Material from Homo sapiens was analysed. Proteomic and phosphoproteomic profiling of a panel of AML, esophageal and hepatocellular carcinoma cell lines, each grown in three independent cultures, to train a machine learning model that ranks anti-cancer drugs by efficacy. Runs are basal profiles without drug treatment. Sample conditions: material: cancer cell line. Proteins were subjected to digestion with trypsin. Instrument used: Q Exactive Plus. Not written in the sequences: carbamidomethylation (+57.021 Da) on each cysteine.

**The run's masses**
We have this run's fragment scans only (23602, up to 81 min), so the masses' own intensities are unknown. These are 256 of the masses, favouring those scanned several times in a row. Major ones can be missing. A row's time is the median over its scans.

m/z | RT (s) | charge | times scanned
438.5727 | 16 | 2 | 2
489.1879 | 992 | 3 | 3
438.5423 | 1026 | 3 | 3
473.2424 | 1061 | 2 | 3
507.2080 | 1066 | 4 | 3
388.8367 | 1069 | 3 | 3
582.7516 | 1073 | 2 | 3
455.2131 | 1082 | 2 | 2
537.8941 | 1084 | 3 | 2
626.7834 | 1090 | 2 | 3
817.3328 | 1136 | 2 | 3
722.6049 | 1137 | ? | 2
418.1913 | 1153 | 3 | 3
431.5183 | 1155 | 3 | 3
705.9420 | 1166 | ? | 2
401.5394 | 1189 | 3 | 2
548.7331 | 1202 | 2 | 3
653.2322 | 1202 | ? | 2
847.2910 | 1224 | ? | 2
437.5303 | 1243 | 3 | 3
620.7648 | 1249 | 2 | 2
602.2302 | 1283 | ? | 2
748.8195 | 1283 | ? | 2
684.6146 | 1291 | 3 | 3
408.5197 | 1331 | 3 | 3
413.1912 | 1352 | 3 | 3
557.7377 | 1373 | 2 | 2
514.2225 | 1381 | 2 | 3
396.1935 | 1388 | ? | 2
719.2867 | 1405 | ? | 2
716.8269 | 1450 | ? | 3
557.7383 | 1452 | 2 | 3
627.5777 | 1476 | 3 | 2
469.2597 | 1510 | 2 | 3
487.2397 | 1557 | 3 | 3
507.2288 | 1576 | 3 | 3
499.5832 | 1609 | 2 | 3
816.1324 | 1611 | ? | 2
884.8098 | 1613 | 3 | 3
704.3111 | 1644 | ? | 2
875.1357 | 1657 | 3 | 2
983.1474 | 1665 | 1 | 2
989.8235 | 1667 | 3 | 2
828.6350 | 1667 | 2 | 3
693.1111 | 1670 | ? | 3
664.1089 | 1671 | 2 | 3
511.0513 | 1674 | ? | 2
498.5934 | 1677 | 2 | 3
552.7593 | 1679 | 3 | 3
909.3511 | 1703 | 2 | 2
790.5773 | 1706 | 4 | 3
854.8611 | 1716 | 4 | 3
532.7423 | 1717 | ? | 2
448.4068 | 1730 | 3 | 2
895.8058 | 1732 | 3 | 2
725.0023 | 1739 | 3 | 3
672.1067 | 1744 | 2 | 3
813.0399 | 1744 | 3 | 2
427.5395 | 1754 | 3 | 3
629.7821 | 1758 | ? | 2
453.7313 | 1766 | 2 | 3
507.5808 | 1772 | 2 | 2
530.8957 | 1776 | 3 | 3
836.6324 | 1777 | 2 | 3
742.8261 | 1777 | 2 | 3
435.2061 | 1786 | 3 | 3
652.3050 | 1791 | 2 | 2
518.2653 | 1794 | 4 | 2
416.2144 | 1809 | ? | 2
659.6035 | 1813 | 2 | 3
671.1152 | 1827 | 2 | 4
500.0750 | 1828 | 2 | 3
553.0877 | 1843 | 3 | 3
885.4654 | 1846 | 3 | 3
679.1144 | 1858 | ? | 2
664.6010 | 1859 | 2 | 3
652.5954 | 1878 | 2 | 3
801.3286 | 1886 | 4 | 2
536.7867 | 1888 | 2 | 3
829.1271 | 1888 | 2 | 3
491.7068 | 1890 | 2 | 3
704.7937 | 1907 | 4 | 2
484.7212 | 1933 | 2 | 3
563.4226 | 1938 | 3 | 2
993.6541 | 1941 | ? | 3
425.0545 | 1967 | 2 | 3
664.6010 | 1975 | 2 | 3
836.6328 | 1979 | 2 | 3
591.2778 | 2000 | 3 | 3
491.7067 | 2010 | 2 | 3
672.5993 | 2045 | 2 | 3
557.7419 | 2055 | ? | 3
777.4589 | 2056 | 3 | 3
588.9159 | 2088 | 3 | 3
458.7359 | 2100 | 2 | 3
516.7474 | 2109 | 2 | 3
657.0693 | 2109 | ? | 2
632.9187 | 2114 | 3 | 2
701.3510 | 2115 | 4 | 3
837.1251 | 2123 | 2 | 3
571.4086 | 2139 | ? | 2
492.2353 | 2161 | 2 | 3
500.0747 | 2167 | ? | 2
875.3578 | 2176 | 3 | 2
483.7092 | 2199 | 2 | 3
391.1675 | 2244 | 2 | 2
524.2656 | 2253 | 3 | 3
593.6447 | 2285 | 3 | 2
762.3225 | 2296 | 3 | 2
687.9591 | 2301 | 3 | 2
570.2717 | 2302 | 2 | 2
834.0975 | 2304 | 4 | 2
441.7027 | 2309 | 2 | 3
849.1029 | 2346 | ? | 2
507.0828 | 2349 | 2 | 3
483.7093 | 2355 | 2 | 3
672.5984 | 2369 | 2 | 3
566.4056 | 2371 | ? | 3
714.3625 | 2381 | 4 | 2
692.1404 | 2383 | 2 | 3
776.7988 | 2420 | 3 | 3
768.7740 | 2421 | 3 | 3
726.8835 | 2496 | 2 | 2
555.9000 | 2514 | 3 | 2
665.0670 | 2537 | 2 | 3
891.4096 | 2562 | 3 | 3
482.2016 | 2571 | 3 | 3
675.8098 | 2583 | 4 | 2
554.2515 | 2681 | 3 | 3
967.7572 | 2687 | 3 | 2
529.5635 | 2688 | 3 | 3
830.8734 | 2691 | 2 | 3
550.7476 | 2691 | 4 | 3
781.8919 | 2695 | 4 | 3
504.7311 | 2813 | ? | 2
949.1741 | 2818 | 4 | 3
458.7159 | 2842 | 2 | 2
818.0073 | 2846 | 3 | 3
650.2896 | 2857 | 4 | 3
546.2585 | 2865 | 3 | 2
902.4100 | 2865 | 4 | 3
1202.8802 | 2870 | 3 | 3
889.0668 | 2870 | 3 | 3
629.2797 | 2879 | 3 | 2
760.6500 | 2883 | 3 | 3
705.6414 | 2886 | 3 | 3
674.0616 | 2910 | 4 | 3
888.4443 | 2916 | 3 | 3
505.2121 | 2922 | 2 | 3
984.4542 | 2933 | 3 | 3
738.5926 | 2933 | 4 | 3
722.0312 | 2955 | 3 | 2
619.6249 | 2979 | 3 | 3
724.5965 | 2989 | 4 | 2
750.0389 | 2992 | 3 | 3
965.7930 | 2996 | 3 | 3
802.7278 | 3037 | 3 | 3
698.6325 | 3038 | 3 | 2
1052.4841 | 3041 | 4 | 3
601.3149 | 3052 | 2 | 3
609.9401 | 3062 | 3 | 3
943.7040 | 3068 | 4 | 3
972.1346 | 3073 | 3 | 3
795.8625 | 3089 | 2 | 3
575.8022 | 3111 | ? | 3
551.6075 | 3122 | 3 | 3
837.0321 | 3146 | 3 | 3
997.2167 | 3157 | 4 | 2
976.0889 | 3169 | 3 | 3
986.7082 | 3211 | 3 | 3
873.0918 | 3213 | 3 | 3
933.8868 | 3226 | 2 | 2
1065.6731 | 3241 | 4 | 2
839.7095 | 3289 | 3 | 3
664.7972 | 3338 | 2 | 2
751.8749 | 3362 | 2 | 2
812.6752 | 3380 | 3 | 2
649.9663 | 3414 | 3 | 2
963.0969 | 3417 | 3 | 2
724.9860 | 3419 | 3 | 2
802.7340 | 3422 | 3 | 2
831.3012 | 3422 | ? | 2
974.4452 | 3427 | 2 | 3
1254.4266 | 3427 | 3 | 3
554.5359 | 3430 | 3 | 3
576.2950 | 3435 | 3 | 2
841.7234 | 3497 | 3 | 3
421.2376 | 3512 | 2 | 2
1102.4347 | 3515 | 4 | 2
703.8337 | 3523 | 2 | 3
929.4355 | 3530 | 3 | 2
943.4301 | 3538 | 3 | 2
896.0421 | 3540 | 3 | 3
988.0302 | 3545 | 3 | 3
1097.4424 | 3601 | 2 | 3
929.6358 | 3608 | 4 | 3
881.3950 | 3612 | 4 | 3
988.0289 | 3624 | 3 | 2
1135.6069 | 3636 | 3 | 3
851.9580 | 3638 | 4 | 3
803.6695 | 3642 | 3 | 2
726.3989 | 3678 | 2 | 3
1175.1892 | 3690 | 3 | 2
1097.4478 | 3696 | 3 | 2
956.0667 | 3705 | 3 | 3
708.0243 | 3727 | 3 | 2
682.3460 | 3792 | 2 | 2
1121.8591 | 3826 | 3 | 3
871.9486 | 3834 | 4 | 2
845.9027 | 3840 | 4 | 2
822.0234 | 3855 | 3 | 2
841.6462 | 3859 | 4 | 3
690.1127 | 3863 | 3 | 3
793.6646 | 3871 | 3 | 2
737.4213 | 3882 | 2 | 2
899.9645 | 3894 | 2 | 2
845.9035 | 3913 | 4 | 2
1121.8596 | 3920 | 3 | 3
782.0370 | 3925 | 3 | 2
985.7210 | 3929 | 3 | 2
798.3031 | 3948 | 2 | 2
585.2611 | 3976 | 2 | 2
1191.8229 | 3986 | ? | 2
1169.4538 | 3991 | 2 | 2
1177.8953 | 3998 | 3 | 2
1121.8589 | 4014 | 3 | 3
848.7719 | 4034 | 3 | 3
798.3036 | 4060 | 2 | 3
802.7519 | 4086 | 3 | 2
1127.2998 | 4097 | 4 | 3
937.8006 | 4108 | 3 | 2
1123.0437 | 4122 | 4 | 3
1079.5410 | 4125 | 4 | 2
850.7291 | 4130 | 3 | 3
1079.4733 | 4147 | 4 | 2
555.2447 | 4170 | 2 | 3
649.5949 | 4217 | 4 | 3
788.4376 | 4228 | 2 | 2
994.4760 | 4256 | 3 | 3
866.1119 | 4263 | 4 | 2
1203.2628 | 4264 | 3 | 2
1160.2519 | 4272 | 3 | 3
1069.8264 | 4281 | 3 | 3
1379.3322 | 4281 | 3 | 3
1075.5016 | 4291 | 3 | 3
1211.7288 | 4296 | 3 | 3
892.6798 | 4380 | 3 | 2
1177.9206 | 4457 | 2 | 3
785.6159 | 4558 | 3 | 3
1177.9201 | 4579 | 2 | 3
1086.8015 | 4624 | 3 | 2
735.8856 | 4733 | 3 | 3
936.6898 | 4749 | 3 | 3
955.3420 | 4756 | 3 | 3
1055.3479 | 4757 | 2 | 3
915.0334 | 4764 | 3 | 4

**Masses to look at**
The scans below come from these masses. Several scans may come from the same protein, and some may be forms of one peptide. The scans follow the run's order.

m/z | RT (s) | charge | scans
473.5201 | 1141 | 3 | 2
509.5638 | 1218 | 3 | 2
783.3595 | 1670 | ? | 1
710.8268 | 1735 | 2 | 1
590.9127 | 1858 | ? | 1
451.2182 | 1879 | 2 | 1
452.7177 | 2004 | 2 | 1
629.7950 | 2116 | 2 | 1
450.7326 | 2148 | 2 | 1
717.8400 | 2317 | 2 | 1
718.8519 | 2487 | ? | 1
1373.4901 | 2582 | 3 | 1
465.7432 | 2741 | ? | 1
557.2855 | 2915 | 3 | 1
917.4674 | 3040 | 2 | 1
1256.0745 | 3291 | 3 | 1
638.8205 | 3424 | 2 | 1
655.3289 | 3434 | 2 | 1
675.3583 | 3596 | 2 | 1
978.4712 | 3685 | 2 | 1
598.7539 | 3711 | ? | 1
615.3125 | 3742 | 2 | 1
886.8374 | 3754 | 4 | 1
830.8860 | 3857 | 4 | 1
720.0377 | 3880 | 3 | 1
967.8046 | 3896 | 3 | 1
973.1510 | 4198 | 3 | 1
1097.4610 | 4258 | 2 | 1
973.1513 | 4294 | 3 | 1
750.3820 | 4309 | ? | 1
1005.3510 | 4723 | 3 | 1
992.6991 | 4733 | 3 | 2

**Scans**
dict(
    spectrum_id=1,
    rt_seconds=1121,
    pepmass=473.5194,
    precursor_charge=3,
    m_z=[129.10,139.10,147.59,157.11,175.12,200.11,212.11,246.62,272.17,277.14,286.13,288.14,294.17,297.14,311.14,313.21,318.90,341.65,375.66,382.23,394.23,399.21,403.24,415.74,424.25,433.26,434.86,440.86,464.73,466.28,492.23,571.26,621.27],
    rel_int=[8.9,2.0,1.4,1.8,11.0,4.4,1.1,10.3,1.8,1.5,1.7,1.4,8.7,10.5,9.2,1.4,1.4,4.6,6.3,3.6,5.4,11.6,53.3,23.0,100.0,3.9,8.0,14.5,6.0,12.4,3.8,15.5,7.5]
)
Fragment ions:
- b2++, 147.59
- y1-H2O, 157.11
- y1, 175.12
- y3++, 200.11
- b3++, 212.11
- b4-H3PO4++, 246.62
- b2-NH3, 277.14
- y5++, 286.13
- b2, 294.17
- b5-H3PO4++, 311.14
- y6-H2O++, 341.65
- b6-H3PO4++, 375.66
- y3, 399.21
- precursor-H3PO4+++, 440.86
- b4-H3PO4, 492.23
- y5, 571.26
- b5-H3PO4, 621.27
Match: RHES(ph)EEGDSHR
How sure: 0.99

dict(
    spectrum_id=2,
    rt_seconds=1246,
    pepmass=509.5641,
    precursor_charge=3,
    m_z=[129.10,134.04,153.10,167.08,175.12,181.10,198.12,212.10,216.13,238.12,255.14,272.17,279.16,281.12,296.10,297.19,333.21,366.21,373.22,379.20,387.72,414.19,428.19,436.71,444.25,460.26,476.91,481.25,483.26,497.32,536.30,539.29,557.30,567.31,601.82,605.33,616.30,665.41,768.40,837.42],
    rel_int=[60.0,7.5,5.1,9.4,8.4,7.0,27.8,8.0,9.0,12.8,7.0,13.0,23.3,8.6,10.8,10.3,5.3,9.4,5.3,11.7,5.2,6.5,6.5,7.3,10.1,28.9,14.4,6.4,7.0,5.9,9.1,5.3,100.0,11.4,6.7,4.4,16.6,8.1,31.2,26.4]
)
Fragment ions:
- y1, 175.12
- b2-H3PO4, 198.12
- int PN, 212.10
- y2-NH3, 255.14
- y2, 272.17
- y5++, 279.16
- b2, 296.10
- int PAK, 297.19
- b4-H3PO4, 366.21
- y3, 373.22
- b8-H3PO4++, 436.71
- precursor-H3PO4+++, 476.91
- y9-H3PO4++, 483.26
- y5-H2O, 539.29
- y5, 557.30
- y11-H3PO4++, 567.31
- y11++, 616.30
- y7, 768.40
- y8-H3PO4, 837.42
Match: KS(ph)PAKS(ph)PNPSTPR
How sure: 0.99

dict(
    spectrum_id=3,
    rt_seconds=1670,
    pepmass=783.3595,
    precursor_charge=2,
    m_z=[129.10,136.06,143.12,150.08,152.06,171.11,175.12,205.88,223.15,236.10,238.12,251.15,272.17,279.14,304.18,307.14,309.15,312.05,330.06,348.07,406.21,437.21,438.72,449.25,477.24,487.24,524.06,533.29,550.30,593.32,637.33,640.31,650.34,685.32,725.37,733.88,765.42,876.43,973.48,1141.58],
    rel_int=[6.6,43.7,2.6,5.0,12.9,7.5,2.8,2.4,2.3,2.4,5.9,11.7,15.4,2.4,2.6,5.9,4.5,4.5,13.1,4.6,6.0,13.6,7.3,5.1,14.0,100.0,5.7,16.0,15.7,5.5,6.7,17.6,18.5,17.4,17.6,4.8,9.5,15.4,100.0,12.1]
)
Fragment ions:
- a2, 143.12
- b2, 171.11
- y1, 175.12
- y2, 272.17
- y8++, 438.72
- y9++, 487.24
- y5, 593.32
- y6, 650.34
- y8, 876.43
- y9, 973.48
- y11, 1141.58
Match: VASS(ph)PAPPEGPSHPR
How sure: 0.70
Other possibilities: VAS(ph)SPAPPEGPSHPR [0.25]

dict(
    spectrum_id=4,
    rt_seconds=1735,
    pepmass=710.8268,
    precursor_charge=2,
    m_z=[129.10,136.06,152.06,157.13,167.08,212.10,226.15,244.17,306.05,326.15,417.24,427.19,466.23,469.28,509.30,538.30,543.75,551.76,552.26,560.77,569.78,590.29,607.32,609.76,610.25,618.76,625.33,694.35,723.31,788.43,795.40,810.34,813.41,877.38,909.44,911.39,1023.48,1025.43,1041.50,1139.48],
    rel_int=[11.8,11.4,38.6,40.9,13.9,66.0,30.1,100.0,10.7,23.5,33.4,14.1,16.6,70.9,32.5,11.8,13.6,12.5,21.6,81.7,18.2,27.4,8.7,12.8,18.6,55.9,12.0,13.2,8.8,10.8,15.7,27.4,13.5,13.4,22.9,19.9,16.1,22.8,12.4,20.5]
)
Fragment ions:
- y1-H2O, 129.10
- a2, 157.13
- int PN, 212.10
- y2, 244.17
- int PNN, 326.15
- int PNNT, 427.19
- y4, 469.28
- y5-H3PO4, 538.30
- y11-H3PO4++, 569.78
- y11-H2O++, 609.76
- y11-NH3++, 610.25
- y11++, 618.76
- y6-H3PO4, 625.33
- y6, 723.31
- y7, 810.34
- y8-H3PO4, 813.41
- y8, 911.39
- y9, 1025.43
- y10-H3PO4, 1041.50
- y10, 1139.48
Match: ALPNNTSSS(ph)PQPK
How sure: 0.95
Other possibilities: ALPNNTSS(ph)SPQPK [0.05]

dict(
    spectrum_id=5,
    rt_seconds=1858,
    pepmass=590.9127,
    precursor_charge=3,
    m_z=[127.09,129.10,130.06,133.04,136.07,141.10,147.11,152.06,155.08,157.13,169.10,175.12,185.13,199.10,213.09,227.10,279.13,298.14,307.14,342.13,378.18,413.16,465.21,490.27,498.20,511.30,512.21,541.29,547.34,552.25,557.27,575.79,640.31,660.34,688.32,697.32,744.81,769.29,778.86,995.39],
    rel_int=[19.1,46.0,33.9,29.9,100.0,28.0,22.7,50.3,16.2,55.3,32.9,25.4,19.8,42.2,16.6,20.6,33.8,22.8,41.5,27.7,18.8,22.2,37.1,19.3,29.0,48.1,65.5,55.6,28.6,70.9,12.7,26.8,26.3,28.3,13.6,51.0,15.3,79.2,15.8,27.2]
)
Fragment ions:
- y1-H2O, 129.10
- immonium C(cam), 133.04
- y1, 147.11
- a2, 157.13
- b2, 185.13
- y2, 307.14
- y3, 378.18
- y4, 465.21
- b5-H3PO4, 490.27
- y9++, 498.20
- y5, 552.25
- y14-H3PO4++, 744.81
- y7, 769.29
- y9, 995.39
Match: AIS(ph)VHSTPEGCSSACK
How sure: 0.60
Other possibilities: AISVHST(ph)PEGCSSACK [0.25]; AISVHS(ph)TPEGCSSACK [0.10]

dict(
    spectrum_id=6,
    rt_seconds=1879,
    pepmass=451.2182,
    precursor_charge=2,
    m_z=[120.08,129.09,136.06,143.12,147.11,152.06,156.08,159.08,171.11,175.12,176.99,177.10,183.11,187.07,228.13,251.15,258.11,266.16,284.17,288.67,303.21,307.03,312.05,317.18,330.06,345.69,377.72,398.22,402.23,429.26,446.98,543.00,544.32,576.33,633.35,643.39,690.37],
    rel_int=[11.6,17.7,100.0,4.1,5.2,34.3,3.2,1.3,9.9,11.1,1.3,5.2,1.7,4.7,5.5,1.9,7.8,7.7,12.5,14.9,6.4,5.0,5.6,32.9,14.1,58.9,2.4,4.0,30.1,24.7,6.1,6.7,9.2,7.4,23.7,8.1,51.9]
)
Fragment ions:
- immonium F, 120.08
- a2, 143.12
- b2, 171.11
- y1, 175.12
- b3, 228.13
- y5-H3PO4++, 288.67
- y2, 303.21
- y6-H3PO4++, 317.18
- y7-H3PO4++, 345.69
- precursor-H3PO4++, 402.23
- y4-H3PO4, 429.26
- y5-H3PO4, 576.33
- y6-H3PO4, 633.35
- y7-H3PO4, 690.37
Match: LGGFGS(ph)KR
How sure: 0.99

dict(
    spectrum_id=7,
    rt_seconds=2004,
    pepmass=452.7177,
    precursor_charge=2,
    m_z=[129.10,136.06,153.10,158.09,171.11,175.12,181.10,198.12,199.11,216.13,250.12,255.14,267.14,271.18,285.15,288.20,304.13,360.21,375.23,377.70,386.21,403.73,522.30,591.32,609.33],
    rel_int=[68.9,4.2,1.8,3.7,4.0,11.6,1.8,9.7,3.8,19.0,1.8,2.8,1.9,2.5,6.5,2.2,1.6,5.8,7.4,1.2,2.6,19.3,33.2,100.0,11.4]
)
Fragment ions:
- y1-NH3, 158.09
- y1, 175.12
- b2-H2O, 198.12
- b2-NH3, 199.11
- b2, 216.13
- y2-NH3, 271.18
- b3-H3PO4, 285.15
- y2, 288.20
- y6-H3PO4++, 360.21
- y3, 375.23
- precursor-H3PO4++, 403.73
- y4, 522.30
- y5-H3PO4, 591.32
Match: SKS(ph)FSLR
How sure: 0.95

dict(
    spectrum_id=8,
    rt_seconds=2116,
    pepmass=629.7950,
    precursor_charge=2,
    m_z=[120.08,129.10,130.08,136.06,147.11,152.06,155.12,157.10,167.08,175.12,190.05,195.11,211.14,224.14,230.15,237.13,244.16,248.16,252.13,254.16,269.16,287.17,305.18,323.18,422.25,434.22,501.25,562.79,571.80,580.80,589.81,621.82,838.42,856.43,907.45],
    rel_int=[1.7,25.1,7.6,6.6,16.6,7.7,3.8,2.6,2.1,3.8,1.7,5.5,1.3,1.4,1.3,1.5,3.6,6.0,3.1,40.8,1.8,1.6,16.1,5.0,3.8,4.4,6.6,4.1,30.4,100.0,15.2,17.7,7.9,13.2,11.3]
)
Fragment ions:
- immonium F, 120.08
- y1-H2O, 129.10
- y1-NH3, 130.08
- y1, 147.11
- y2-H2O, 230.15
- b2-NH3, 237.13
- y2, 248.16
- b2, 254.16
- y3-H2O, 287.17
- y3, 305.18
- b3-H3PO4, 323.18
- b4-H3PO4, 422.25
- y4, 434.22
- precursor-H3PO4++, 580.80
- y8, 838.42
- b8-H3PO4, 856.43
- y9-H3PO4, 907.45
Match: RPS(ph)VSFAEGTK
How sure: 0.95

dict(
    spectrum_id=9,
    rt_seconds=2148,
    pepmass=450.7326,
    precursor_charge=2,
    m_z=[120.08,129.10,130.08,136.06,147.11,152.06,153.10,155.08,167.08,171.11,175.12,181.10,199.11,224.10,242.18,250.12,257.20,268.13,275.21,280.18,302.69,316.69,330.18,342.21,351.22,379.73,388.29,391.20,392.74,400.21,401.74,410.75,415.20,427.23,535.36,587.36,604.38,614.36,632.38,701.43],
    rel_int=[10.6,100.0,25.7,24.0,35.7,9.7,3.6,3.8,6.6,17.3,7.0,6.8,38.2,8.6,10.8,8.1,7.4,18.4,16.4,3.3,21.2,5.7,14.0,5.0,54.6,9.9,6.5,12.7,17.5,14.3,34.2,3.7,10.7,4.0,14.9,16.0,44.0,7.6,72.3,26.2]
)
Fragment ions:
- immonium F, 120.08
- y1-H2O, 129.10
- y1-NH3, 130.08
- y1, 147.11
- a2, 171.11
- b2-H2O, 181.10
- b2, 199.11
- int LK, 242.18
- y2-H2O, 257.20
- b3-H3PO4, 268.13
- y2, 275.21
- y5-H3PO4++, 302.69
- y6-H3PO4++, 351.22
- y3, 388.29
- y6-H2O++, 391.20
- y6++, 400.21
- precursor-H3PO4++, 401.74
- b4-H3PO4, 415.20
- y4, 535.36
- y5-H3PO4, 604.38
- y6-H3PO4, 701.43
Match: TPS(ph)FLKK
How sure: 0.99

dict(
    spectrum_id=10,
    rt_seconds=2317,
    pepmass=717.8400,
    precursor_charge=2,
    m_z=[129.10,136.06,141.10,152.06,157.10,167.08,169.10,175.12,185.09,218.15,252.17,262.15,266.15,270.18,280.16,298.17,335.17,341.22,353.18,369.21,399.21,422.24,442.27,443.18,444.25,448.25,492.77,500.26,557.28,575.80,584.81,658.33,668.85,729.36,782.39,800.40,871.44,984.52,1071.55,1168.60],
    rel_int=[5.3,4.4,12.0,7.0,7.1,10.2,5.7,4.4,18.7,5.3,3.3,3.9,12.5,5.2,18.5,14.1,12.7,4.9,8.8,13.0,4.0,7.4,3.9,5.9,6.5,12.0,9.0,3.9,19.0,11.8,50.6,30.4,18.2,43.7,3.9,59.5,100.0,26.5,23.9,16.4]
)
Fragment ions:
- int PS-CO, 157.10
- int PS-H2O, 167.08
- b2-H3PO4, 169.10
- y1, 175.12
- int PS, 185.09
- y2, 262.15
- b3-H3PO4, 266.15
- int PSI-H2O, 280.16
- int PSI, 298.17
- b4-H3PO4, 353.18
- int PSIA, 369.21
- y3, 399.21
- y10++, 492.77
- y4, 500.26
- y5, 557.28
- y12-H2O++, 575.80
- y12++, 584.81
- y6, 658.33
- precursor-H3PO4++, 668.85
- y7, 729.36
- y8-H2O, 782.39
- y8, 800.40
- y9, 871.44
- y10, 984.52
- y11, 1071.55
- y12, 1168.60
Match: S(ph)VPSIAAATGTHSR
How sure: 0.99

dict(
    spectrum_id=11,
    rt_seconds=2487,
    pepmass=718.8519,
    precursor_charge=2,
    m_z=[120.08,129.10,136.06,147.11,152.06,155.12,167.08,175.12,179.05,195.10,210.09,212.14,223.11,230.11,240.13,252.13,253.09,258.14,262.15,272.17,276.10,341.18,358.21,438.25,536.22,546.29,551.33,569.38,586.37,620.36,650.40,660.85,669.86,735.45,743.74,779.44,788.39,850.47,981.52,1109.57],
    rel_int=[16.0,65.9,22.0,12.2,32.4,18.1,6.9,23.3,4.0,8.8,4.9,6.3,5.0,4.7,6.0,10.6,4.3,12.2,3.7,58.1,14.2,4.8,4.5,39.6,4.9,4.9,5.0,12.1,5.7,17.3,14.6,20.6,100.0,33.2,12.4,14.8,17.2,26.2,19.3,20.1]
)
Fragment ions:
- y1, 175.12
- b2-H2O, 212.14
- int TQ, 230.11
- y2, 272.17
- b3-NH3, 341.18
- b3, 358.21
- y4-H3PO4, 438.25
- y4, 536.22
- y5-H3PO4, 551.33
- y6-H3PO4, 650.40
- precursor-H3PO4++, 669.86
- y7-H3PO4, 779.44
- b7, 788.39
- y8-H3PO4, 850.47
- b9-NH3, 981.52
- y10-H3PO4, 1109.57
Match: KTQMAEVLPS(ph)PR
How sure: 0.99

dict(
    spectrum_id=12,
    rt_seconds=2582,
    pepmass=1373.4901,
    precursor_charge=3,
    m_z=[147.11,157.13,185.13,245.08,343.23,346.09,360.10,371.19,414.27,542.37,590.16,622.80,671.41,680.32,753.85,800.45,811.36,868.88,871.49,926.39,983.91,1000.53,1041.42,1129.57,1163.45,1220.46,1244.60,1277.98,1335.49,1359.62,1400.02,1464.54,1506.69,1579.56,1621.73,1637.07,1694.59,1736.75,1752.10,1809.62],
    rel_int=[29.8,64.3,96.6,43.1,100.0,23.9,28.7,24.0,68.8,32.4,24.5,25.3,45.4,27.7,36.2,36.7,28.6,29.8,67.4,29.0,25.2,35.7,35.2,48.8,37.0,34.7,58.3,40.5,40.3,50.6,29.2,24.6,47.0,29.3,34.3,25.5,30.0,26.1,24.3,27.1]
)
Fragment ions:
- y1, 147.11
- a2, 157.13
- b2, 185.13
- int DE, 245.08
- y3, 343.23
- int DDD, 346.09
- int DED, 360.10
- b4, 371.19
- y4, 414.27
- y5, 542.37
- y11++, 622.80
- y6, 671.41
- y12++, 680.32
- y13++, 753.85
- y7, 800.45
- y14++, 811.36
- y15++, 868.88
- y8, 871.49
- y16++, 926.39
- y17++, 983.91
- y9, 1000.53
- y18++, 1041.42
- y10, 1129.57
- y20++, 1163.45
- y11, 1244.60
- y12, 1359.62
- y13, 1506.69
- y14, 1621.73
- y15, 1736.75
Match: LAADEDDDDDDEEDDDEDDDDDDFDDEEAEEKAPVK
How sure: 0.99

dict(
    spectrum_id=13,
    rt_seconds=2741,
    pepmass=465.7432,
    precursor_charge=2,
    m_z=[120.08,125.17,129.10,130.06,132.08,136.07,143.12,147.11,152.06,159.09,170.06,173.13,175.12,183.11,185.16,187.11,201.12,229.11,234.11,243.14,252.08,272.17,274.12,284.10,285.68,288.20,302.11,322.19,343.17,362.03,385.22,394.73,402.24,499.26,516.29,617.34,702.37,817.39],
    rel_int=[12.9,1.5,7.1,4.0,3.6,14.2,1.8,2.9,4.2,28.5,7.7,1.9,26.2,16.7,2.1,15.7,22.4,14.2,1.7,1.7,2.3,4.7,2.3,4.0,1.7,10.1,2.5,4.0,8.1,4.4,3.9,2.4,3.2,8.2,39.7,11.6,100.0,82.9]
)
Fragment ions:
- immonium W, 159.09
- y1, 175.12
- a2, 201.12
- b2, 229.11
- int DW-CO, 274.12
- y2, 288.20
- int DW, 302.11
- y5-NH3++, 343.17
- y3-NH3, 385.22
- y3, 402.24
- y4-NH3, 499.26
- y4, 516.29
- y5, 702.37
- y6, 817.39
Match: IDWNNIR
How sure: 0.99

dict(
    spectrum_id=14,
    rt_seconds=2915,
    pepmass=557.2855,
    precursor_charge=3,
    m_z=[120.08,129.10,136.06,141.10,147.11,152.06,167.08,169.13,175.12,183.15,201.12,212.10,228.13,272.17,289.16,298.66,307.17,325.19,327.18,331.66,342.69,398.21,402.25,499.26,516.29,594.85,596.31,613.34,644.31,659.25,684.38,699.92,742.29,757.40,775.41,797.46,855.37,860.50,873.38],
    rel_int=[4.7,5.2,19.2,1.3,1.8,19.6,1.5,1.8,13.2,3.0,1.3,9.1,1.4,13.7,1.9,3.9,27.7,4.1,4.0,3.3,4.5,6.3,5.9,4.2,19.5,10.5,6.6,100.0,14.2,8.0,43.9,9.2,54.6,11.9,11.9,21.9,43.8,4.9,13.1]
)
Fragment ions:
- y1, 175.12
- int PN, 212.10
- int NI, 228.13
- y2, 289.16
- y5-NH3++, 298.66
- y5++, 307.17
- int PNI, 325.19
- b3-H3PO4, 327.18
- b6-H3PO4++, 331.66
- y6++, 342.69
- b4-H3PO4, 398.21
- y3, 402.25
- y4-NH3, 499.26
- y4, 516.29
- y5, 613.34
- b5, 659.25
- y6, 684.38
- b6-H2O, 742.29
- b7-H3PO4, 775.41
- y7, 797.46
- b7-H2O, 855.37
- b7, 873.38
Match: RTS(ph)AYTLIAPNINR
How sure: 0.65
Other possibilities: RT(ph)SAYTLIAPNINR [0.35]

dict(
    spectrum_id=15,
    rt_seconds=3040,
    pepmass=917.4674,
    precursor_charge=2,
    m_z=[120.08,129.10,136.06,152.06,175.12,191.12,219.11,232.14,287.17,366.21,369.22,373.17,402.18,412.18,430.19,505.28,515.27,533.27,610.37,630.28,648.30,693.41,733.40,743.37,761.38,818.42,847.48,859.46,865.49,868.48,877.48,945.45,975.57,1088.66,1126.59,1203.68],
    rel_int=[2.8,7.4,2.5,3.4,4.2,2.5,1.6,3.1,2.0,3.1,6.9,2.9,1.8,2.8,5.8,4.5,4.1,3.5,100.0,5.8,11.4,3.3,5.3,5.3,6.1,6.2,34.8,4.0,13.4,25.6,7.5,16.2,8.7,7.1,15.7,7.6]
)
Fragment ions:
- immonium F, 120.08
- y1, 175.12
- a2, 191.12
- b2, 219.11
- y2, 232.14
- int SGID, 373.17
- b5-H2O, 402.18
- b6-H2O, 515.27
- b6, 533.27
- y6, 610.37
- b7-H2O, 630.28
- b7, 648.30
- y7-H3PO4, 693.41
- b8-H2O, 743.37
- b8, 761.38
- y9-H3PO4, 847.48
- precursor-H3PO4++, 868.48
- y9, 945.45
- y10-H3PO4, 975.57
- y11-H3PO4, 1088.66
- b12-H3PO4, 1126.59
- y12-H3PO4, 1203.68
Match: AFGSGIDIKPGT(ph)PPIAGR
How sure: 0.99

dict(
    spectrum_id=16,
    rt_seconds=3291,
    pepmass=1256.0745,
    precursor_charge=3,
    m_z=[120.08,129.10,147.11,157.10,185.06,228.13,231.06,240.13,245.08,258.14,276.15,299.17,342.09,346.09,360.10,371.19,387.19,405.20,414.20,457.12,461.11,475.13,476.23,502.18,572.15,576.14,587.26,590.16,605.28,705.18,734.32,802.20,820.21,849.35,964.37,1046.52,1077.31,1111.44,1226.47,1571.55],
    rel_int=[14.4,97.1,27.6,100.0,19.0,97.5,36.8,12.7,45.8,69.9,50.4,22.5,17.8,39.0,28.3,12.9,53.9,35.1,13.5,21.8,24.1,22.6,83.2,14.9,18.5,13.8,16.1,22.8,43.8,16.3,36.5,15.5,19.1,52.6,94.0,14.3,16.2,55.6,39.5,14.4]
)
Fragment ions:
- immonium F, 120.08
- a1, 129.10
- y1, 147.11
- b1, 157.10
- b2, 228.13
- int DD, 231.06
- int DE, 245.08
- y2, 276.15
- b3, 299.17
- int DED-H2O, 342.09
- int DDD, 346.09
- int DED, 360.10
- y3-H2O, 387.19
- y3, 405.20
- b4, 414.20
- int DDDD, 461.11
- int DEDD, 475.13
- y4, 476.23
- y5-H2O, 587.26
- y5, 605.28
- y6, 734.32
- y7, 849.35
- y8, 964.37
- y9, 1111.44
- y10, 1226.47
- y13, 1571.55
Match: (carb)-LAADEDDDDDDEEDDDEDDDDDDFDDEEAEEK
How sure: 0.40

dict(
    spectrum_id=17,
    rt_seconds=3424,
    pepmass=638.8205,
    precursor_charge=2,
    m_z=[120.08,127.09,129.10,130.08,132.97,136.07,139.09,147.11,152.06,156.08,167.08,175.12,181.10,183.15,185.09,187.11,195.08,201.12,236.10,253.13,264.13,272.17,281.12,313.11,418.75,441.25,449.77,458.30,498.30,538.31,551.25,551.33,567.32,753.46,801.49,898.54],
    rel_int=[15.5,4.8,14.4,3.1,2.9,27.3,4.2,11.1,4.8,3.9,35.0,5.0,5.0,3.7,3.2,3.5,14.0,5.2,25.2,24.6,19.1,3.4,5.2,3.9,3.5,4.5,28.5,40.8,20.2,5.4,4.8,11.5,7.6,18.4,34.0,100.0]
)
Fragment ions:
- immonium F, 120.08
- y1-H2O, 129.10
- y1-NH3, 130.08
- y1, 147.11
- b3-H3PO4, 281.12
- int PPFV, 441.25
- y8++, 449.77
- y4, 458.30
- y9++, 498.30
- y7, 801.49
- y8, 898.54
Match: NS(ph)PPPFVPTLK
How sure: 0.99

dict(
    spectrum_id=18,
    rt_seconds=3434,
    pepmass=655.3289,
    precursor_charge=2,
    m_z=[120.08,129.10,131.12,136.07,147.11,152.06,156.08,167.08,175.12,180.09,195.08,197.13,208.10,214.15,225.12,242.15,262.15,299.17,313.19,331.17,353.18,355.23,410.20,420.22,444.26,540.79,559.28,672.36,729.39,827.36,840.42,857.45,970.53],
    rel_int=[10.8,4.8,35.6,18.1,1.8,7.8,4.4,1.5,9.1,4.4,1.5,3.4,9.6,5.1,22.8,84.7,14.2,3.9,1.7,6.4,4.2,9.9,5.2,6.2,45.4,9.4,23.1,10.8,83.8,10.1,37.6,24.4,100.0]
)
Fragment ions:
- y1, 175.12
- a2, 214.15
- b2-NH3, 225.12
- b2, 242.15
- y2, 262.15
- int LQG, 299.17
- y3-H3PO4, 331.17
- b3, 355.23
- y4-H3PO4, 444.26
- y5-H3PO4, 559.28
- y6-H3PO4, 672.36
- y7-H3PO4, 729.39
- y7, 827.36
- y8-H3PO4, 857.45
- y9-H3PO4, 970.53
Match: LQLQGLDLS(ph)SR
How sure: 0.95

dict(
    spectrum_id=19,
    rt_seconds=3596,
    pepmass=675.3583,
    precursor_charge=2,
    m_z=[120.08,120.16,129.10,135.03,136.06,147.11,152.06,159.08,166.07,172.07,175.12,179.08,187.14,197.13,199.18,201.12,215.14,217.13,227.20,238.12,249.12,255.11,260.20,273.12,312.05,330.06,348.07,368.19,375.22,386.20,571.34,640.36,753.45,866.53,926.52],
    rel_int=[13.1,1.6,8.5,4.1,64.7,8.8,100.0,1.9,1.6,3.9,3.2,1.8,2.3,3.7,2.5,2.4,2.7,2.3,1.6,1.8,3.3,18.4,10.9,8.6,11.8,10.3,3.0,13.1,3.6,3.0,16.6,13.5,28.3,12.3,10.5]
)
Fragment ions:
- y1-H2O, 129.10
- y1, 147.11
- b2, 172.07
- b3-H2O, 255.11
- y2, 260.20
- b3, 273.12
- b4-H2O, 368.19
- y3, 375.22
- b4, 386.20
- y5, 571.34
- y6-H3PO4, 640.36
- y7-H3PO4, 753.45
- y8-H3PO4, 866.53
Match: NGTLILS(ph)PVDIK
How sure: 0.99

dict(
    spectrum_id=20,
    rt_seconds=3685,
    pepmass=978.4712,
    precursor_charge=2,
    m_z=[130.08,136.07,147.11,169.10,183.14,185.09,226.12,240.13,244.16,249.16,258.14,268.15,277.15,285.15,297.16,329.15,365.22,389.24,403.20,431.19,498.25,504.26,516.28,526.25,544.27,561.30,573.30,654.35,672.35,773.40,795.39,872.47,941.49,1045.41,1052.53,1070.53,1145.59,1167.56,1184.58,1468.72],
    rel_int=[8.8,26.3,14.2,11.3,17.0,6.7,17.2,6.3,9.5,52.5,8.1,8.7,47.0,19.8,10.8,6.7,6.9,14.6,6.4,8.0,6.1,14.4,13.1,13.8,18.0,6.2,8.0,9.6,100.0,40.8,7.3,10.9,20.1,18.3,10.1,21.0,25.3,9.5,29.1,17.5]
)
Fragment ions:
- y1-NH3, 130.08
- immonium Y, 136.07
- y1, 147.11
- int PA, 169.10
- a2, 249.16
- y2-H2O, 258.14
- b2, 277.15
- int IGN, 285.15
- y3, 389.24
- y4, 504.26
- int PADLE, 526.25
- b5-NH3, 544.27
- b5, 561.30
- y6-H2O, 654.35
- y6, 672.35
- y7, 773.40
- y8, 872.47
- y9-H3PO4, 941.49
- y10-H3PO4, 1070.53
- y11-H3PO4, 1184.58
- y14-H3PO4, 1468.72
Match: LYIGNLNES(ph)VTPADLEK
How sure: 0.99

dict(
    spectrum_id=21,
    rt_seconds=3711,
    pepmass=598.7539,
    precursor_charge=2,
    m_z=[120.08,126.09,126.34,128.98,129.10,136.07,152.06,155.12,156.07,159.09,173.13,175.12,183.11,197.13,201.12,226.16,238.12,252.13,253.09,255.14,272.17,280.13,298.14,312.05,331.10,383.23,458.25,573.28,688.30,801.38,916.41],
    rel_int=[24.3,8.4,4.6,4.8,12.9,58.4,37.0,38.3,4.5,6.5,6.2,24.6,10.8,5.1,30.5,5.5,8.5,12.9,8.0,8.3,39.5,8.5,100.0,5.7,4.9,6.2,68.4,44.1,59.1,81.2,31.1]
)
Fragment ions:
- immonium W, 159.09
- y1, 175.12
- b2-H3PO4, 183.11
- a2, 253.09
- y2-NH3, 255.14
- y2, 272.17
- b3-H3PO4, 298.14
- y3, 458.25
- y4, 573.28
- y5, 688.30
- y6, 801.38
- y7, 916.41
Match: S(ph)LDLDDWPR
How sure: 0.99

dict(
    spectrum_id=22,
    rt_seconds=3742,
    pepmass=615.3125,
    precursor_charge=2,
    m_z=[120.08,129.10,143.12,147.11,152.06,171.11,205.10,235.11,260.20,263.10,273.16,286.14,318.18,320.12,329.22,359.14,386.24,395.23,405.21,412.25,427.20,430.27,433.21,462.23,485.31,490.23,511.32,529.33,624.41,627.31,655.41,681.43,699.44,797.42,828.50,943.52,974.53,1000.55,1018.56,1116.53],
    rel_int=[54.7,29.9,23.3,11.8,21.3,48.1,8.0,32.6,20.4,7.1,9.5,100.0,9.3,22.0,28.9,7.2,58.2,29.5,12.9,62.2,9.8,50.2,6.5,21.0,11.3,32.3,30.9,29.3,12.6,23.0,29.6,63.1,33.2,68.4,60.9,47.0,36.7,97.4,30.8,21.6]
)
Fragment ions:
- immonium F, 120.08
- y1-H2O, 129.10
- a2, 143.12
- y1, 147.11
- b2, 171.11
- int FG, 205.10
- int DF-CO, 235.11
- y2, 260.20
- int DF, 263.10
- b3, 286.14
- int FGL, 318.18
- int GDF, 320.12
- y3-H3PO4, 329.22
- a4, 405.21
- y3, 427.20
- y4-H3PO4, 430.27
- b4, 433.21
- a5, 462.23
- b5, 490.23
- y5-H3PO4, 529.33
- y5, 627.31
- y7-H3PO4, 699.44
- y7, 797.42
- y10-H3PO4, 1018.56
- y10, 1116.53
Match: IGDFGLVTS(ph)LK
How sure: 0.99

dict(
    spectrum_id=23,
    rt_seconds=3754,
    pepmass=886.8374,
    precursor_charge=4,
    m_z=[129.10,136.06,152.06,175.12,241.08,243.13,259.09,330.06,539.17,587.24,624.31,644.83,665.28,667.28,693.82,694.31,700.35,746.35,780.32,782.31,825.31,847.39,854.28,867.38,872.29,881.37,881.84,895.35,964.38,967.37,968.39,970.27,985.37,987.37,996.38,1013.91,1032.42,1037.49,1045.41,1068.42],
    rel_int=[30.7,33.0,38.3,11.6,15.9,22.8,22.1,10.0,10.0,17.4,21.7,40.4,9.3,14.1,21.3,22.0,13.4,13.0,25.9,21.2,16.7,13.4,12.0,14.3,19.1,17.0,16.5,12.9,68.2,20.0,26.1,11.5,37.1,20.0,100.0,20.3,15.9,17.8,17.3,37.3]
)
Fragment ions:
- y1, 175.12
- y12++, 825.31
- b8-H3PO4, 872.29
- y13++, 881.84
- y6, 895.35
- y16-CH4SO++, 964.38
- b8, 970.27
- b9-H3PO4, 985.37
- y16-H2O++, 987.37
- y16++, 996.38
- y7, 1032.42
Match: EDNS(ph)EGEEILEEVGGDLEEEDDHHM(ox)EFCR
How sure: 0.90

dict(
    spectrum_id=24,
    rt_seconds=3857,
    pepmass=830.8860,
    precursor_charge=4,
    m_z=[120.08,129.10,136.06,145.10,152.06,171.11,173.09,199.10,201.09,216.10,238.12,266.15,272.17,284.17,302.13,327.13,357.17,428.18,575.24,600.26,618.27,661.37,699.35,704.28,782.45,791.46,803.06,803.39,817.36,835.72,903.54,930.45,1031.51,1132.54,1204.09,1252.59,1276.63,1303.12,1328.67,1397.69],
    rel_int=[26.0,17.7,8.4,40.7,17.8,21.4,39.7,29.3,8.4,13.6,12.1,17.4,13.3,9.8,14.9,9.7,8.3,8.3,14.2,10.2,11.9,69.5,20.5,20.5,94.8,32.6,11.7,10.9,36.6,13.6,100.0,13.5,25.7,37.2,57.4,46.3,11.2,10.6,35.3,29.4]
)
Fragment ions:
- immonium F, 120.08
- y1-H2O, 129.10
- a2, 145.10
- b2, 173.09
- int AE, 201.09
- int SQ, 216.10
- y2, 284.17
- b3, 302.13
- int TPSA, 357.17
- y4, 575.24
- b6-H2O, 600.26
- b6, 618.27
- y12-H3PO4++, 699.35
- y5, 704.28
- y21+++, 803.39
- y6, 817.36
- y22+++, 835.72
- y7, 930.45
- y8, 1031.51
- y9, 1132.54
- y22-H3PO4++, 1204.09
- b24++, 1252.59
- y24-H3PO4++, 1303.12
- y11, 1328.67
- y12-H3PO4, 1397.69
Match: TAESQTPTPSATSFFSGKS(ph)PVTTLLECMHK
How sure: 0.90

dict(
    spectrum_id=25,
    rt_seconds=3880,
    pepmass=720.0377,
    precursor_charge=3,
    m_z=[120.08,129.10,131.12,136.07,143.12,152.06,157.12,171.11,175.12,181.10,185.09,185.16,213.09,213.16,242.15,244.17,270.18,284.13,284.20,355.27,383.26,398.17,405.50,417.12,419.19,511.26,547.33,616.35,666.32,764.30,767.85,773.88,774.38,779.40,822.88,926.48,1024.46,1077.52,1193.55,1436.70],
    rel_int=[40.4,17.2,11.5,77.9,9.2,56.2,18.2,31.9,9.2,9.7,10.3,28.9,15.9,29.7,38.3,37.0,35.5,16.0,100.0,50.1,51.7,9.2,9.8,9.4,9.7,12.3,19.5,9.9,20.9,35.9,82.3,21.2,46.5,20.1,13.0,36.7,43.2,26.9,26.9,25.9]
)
Fragment ions:
- immonium F, 120.08
- y1-H2O, 129.10
- a2, 143.12
- b2, 171.11
- int PD-CO, 185.09
- int LV-CO, 185.16
- int PD, 213.09
- int LV, 213.16
- int LQ, 242.15
- y2, 244.17
- int GLV, 270.18
- int PDA, 284.13
- b3, 284.20
- a4, 355.27
- b4, 383.26
- int PDAGG, 398.17
- y6-H3PO4, 666.32
- y6, 764.30
- y14++, 767.85
- y7-H3PO4, 779.40
- y15-H2O++, 822.88
- y8-H3PO4, 926.48
- y8, 1024.46
- y14-H3PO4, 1436.70
Match: LGLVLQPDAGGLFLSHES(ph)PK
How sure: 0.85
Other possibilities: LGLVLQPDAGGLFLS(ph)HESPK [0.05]

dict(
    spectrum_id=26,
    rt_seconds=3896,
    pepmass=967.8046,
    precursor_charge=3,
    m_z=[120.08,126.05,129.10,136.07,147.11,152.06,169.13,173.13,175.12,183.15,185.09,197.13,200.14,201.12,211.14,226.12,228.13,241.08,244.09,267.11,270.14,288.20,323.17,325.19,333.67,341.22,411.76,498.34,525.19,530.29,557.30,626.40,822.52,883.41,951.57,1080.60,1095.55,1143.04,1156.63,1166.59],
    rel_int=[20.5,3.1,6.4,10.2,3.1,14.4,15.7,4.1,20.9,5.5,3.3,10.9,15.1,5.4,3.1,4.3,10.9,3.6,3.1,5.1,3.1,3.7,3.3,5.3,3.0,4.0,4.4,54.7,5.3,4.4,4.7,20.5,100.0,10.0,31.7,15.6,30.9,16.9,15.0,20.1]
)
Fragment ions:
- immonium F, 120.08
- int PV-CO, 169.13
- y1, 175.12
- int PL-CO, 183.15
- int PV, 197.13
- int VQ-CO, 200.14
- int PL, 211.14
- int QP, 226.12
- int VQ, 228.13
- int EN, 244.09
- y2, 288.20
- int PVQ, 325.19
- y7++, 411.76
- y4, 498.34
- y5, 626.40
- y7, 822.52
- b8, 883.41
- y8, 951.57
- y9, 1080.60
- b10, 1095.55
- y19-H2O++, 1143.04
- b11, 1166.59
Match: AAENNVFHLVATVCS(ph)QEEPVQPLLR
How sure: 0.70
Other possibilities: AAENNVFHLVAT(ph)VCSQEEPVQPLLR [0.20]

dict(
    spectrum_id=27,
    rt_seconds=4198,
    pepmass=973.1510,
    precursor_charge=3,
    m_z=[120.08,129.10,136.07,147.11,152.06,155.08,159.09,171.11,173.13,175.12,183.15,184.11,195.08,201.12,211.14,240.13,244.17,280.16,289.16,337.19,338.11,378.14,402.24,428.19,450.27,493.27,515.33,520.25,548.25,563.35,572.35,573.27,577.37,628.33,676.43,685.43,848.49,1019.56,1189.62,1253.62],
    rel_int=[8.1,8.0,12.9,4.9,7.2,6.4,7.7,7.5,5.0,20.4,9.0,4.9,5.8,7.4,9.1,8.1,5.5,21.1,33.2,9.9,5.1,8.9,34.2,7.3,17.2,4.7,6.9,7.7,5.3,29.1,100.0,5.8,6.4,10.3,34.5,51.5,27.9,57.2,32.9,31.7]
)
Fragment ions:
- b2, 171.11
- int LS-CO, 173.13
- y1, 175.12
- int PL-CO, 183.15
- int LS, 201.12
- int PL, 211.14
- b3-H3PO4, 240.13
- y2, 289.16
- b4-H3PO4, 337.19
- b3, 338.11
- int S(ph)PL, 378.14
- y3, 402.24
- b5-H3PO4, 450.27
- y4, 515.33
- a5, 520.25
- b5, 548.25
- b6-H3PO4, 563.35
- y5, 572.35
- b7-H3PO4, 676.43
- y6, 685.43
- y7, 848.49
- y9, 1019.56
- y11-CH4SO, 1189.62
- y11, 1253.62
Match: AVS(ph)PLLLTTTNSSEGLSM(ox)GNYIGLINR
How sure: 0.99

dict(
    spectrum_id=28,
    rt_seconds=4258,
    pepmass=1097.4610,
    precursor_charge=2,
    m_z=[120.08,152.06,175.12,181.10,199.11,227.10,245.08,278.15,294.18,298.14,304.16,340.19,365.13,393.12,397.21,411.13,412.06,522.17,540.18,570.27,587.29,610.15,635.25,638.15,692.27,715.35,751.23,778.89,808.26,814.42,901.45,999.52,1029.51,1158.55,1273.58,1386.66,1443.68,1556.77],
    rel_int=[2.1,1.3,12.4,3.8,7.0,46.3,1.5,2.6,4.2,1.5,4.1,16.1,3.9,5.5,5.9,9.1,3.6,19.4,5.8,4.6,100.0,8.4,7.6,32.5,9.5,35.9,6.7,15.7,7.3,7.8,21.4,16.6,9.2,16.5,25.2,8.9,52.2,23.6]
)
Fragment ions: nothing assigned
Match: unknown

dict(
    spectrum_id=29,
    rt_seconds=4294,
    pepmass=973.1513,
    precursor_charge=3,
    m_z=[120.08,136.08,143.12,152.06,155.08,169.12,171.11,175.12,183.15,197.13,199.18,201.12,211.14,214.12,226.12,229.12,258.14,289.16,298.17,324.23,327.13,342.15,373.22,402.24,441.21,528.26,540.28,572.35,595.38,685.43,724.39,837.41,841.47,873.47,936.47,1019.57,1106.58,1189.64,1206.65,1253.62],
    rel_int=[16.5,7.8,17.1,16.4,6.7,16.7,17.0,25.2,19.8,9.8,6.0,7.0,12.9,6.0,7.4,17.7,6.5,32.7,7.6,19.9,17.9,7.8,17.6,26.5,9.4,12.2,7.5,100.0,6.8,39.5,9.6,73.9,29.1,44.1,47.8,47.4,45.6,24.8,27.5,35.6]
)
Fragment ions:
- immonium Y, 136.08
- a2, 143.12
- b2, 171.11
- y1, 175.12
- int GLS, 258.14
- y2, 289.16
- int PLL, 324.23
- y3, 402.24
- y5, 572.35
- y6, 685.43
- y9, 1019.57
- y11, 1253.62
Match: AVS(ph)PLLLTTTNSSEGLSM(ox)GNYIGLINR
How sure: 0.25
Other possibilities: AVSPLLLT(ph)TTNSSEGLSM(ox)GNYIGLINR [0.20]; AVSPLLLTTTNSS(ph)EGLSM(ox)GNYIGLINR [0.15]; AVSPLLLTTTNS(ph)SEGLSM(ox)GNYIGLINR [0.15]

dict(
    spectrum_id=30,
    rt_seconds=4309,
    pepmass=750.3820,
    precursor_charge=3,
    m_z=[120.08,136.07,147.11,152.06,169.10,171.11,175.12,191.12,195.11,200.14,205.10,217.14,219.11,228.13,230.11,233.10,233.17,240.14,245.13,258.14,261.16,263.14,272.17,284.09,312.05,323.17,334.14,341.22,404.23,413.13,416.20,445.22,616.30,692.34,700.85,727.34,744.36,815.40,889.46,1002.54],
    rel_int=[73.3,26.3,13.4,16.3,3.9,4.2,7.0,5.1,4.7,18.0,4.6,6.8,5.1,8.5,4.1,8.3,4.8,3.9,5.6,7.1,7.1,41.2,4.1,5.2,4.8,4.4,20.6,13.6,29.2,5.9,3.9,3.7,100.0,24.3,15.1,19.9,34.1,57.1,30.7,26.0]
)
Fragment ions:
- immonium F, 120.08
- int VA, 171.11
- y1, 175.12
- int FA-CO, 191.12
- a2, 217.14
- int FA, 219.11
- int IF-CO, 233.17
- b2, 245.13
- int IF, 261.16
- int FAD, 334.14
- y3, 404.23
- y5, 616.30
- y6-NH3, 727.34
- y6, 744.36
- y7, 815.40
- b8, 889.46
- b9, 1002.54
Match: MLIAM(ox)VDVIFADVAQPDQTR
How sure: 0.90

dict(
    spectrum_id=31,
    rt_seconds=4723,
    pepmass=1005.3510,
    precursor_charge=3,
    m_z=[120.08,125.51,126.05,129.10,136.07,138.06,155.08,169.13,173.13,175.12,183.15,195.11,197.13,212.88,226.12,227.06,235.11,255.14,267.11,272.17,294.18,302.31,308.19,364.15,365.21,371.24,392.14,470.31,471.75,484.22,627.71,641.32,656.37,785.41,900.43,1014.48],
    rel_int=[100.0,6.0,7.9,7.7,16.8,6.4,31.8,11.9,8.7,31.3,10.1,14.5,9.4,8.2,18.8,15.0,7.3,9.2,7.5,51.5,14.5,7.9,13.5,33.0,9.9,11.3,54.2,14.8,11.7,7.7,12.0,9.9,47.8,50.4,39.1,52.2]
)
Fragment ions:
- immonium F, 120.08
- immonium Y, 136.07
- int VP-CO, 169.13
- y1, 175.12
- int VP, 197.13
- y2-NH3, 255.14
- y2, 272.17
- y3, 371.24
- y4, 470.31
- y6, 656.37
- y7, 785.41
- y8, 900.43
- y9, 1014.48
Match: S(ph)DFVES(ph)EAEES(ph)EEEYNDEGEVVPR
How sure: 0.40
Other possibilities: SDFVES(ph)EAEES(ph)EEEY(ph)NDEGEVVPR [0.15]; S(ph)DFVES(ph)EAEESEEEY(ph)NDEGEVVPR [0.10]; S(ph)DFVESEAEES(ph)EEEY(ph)NDEGEVVPR [0.10]

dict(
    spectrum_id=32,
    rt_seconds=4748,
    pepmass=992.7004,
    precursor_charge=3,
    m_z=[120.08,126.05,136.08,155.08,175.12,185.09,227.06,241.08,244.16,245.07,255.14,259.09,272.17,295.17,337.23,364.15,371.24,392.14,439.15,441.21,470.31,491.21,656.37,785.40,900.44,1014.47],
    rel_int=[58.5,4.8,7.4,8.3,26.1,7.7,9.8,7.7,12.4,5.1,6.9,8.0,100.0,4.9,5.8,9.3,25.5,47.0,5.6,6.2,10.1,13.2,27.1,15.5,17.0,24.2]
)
Fragment ions:
- immonium F, 120.08
- immonium Y, 136.08
- y1, 175.12
- b2-H2O, 227.06
- int EE-H2O, 241.08
- b2, 245.07
- y2-NH3, 255.14
- int EE, 259.09
- y2, 272.17
- a3, 364.15
- y3, 371.24
- b3, 392.14
- y4, 470.31
- b4, 491.21
- y6, 656.37
- y7, 785.40
- y8, 900.44
- y9, 1014.47
Match: (ac)-SDFVES(ph)EAEES(ph)EEEYNDEGEVVPR
How sure: 0.45
Other possibilities: (ac)-SDFVESEAEES(ph)EEEY(ph)NDEGEVVPR [0.25]; (ac)-SDFVES(ph)EAEESEEEY(ph)NDEGEVVPR [0.20]

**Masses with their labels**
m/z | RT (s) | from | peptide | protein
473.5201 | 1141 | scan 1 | RHES(ph)EEGDSHR | FIP1L1
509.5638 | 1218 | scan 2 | KS(ph)PAKS(ph)PNPSTPR | RSL1D1
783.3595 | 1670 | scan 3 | VASS(ph)PAPPEGPSHPR (site uncertain) | CIT
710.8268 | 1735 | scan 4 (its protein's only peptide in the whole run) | ALPNNTSSS(ph)PQPK (site uncertain) | TP53 (rests on one peptide)
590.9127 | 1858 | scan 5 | AIS(ph)VHSTPEGCSSACK (site uncertain) | IGF2BP1
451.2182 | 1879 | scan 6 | LGGFGS(ph)KR | CHD4
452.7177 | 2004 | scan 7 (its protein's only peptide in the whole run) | SKS(ph)FSLR | LIMD2 (rests on one peptide)
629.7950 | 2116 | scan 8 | RPS(ph)VSFAEGTK | SCARF1
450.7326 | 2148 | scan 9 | TPS(ph)FLKK | ADD1 (or a close relative)
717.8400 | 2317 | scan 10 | S(ph)VPSIAAATGTHSR | AMOTL1
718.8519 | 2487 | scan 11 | KTQMAEVLPS(ph)PR | TOP2A
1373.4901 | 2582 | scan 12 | LAADEDDDDDDEEDDDEDDDDDDFDDEEAEEKAPVK | NPM1
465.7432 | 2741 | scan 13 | IDWNNIR | CIT
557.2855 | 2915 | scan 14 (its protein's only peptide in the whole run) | RTS(ph)AYTLIAPNINR (site uncertain) | EPSTI1 (rests on one peptide)
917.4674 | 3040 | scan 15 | AFGSGIDIKPGT(ph)PPIAGR | PRRC2C
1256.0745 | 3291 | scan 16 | (carb)-LAADEDDDDDDEEDDDEDDDDDDFDDEEAEEK (only a guess) | NPM1, if the peptide is right
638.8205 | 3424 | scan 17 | NS(ph)PPPFVPTLK | CIT
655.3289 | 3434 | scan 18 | LQLQGLDLS(ph)SR | CENPF
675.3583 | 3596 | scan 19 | NGTLILS(ph)PVDIK | FSAF1
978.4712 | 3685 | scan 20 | LYIGNLNES(ph)VTPADLEK | IGF2BP1
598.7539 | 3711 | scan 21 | S(ph)LDLDDWPR | AGAP2
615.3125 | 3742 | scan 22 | IGDFGLVTS(ph)LK | EIF2AK2
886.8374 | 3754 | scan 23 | EDNS(ph)EGEEILEEVGGDLEEEDDHHM(ox)EFCR | CHD4
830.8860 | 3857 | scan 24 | TAESQTPTPSATSFFSGKS(ph)PVTTLLECMHK | ADAR
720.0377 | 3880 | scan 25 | LGLVLQPDAGGLFLSHES(ph)PK (site uncertain) | HIVEP1
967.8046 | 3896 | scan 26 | AAENNVFHLVATVCS(ph)QEEPVQPLLR (site uncertain) | SLC7A6OS
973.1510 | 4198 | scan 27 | AVS(ph)PLLLTTTNSSEGLSM(ox)GNYIGLINR | EIF2AK2
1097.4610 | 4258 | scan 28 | unassigned | -
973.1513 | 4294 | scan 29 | AVS(ph)PLLLTTTNSSEGLSM(ox)GNYIGLINR (only a guess) | EIF2AK2, if the peptide is right
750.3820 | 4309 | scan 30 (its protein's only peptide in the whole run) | MLIAM(ox)VDVIFADVAQPDQTR | FBL (rests on one peptide)
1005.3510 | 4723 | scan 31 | S(ph)DFVES(ph)EAEES(ph)EEEYNDEGEVVPR (only a guess) | SUPT6H, if the peptide is right
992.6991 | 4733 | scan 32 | (ac)-SDFVES(ph)EAEES(ph)EEEYNDEGEVVPR (site uncertain) | SUPT6H

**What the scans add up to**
- Scans 3, 13 and 17: 3 peptides of Citron Rho-interacting kinase (CIT, O14578). These scans cover residues 363-380 and 1937-1951 of its 2027 residues.
- Scans 5 and 20: 2 peptides of Insulin-like growth factor 2 mRNA-binding protein 1 (IGF2BP1, Q9NZI8). These scans cover residues 4-20 and 243-258 of its 577 residues.
- Scans 6 and 23: 2 peptides of Chromodomain-helicase-DNA-binding protein 4 (CHD4, Q14839). These scans cover residues 298-305 and 425-453 of its 1912 residues.
- Scans 22 and 27: 2 peptides of Interferon-induced, double-stranded RNA-activated protein kinase (EIF2AK2, P19525). These scans cover residues 81-107 and 430-440 of its 551 residues. Scan 29 may belong here too.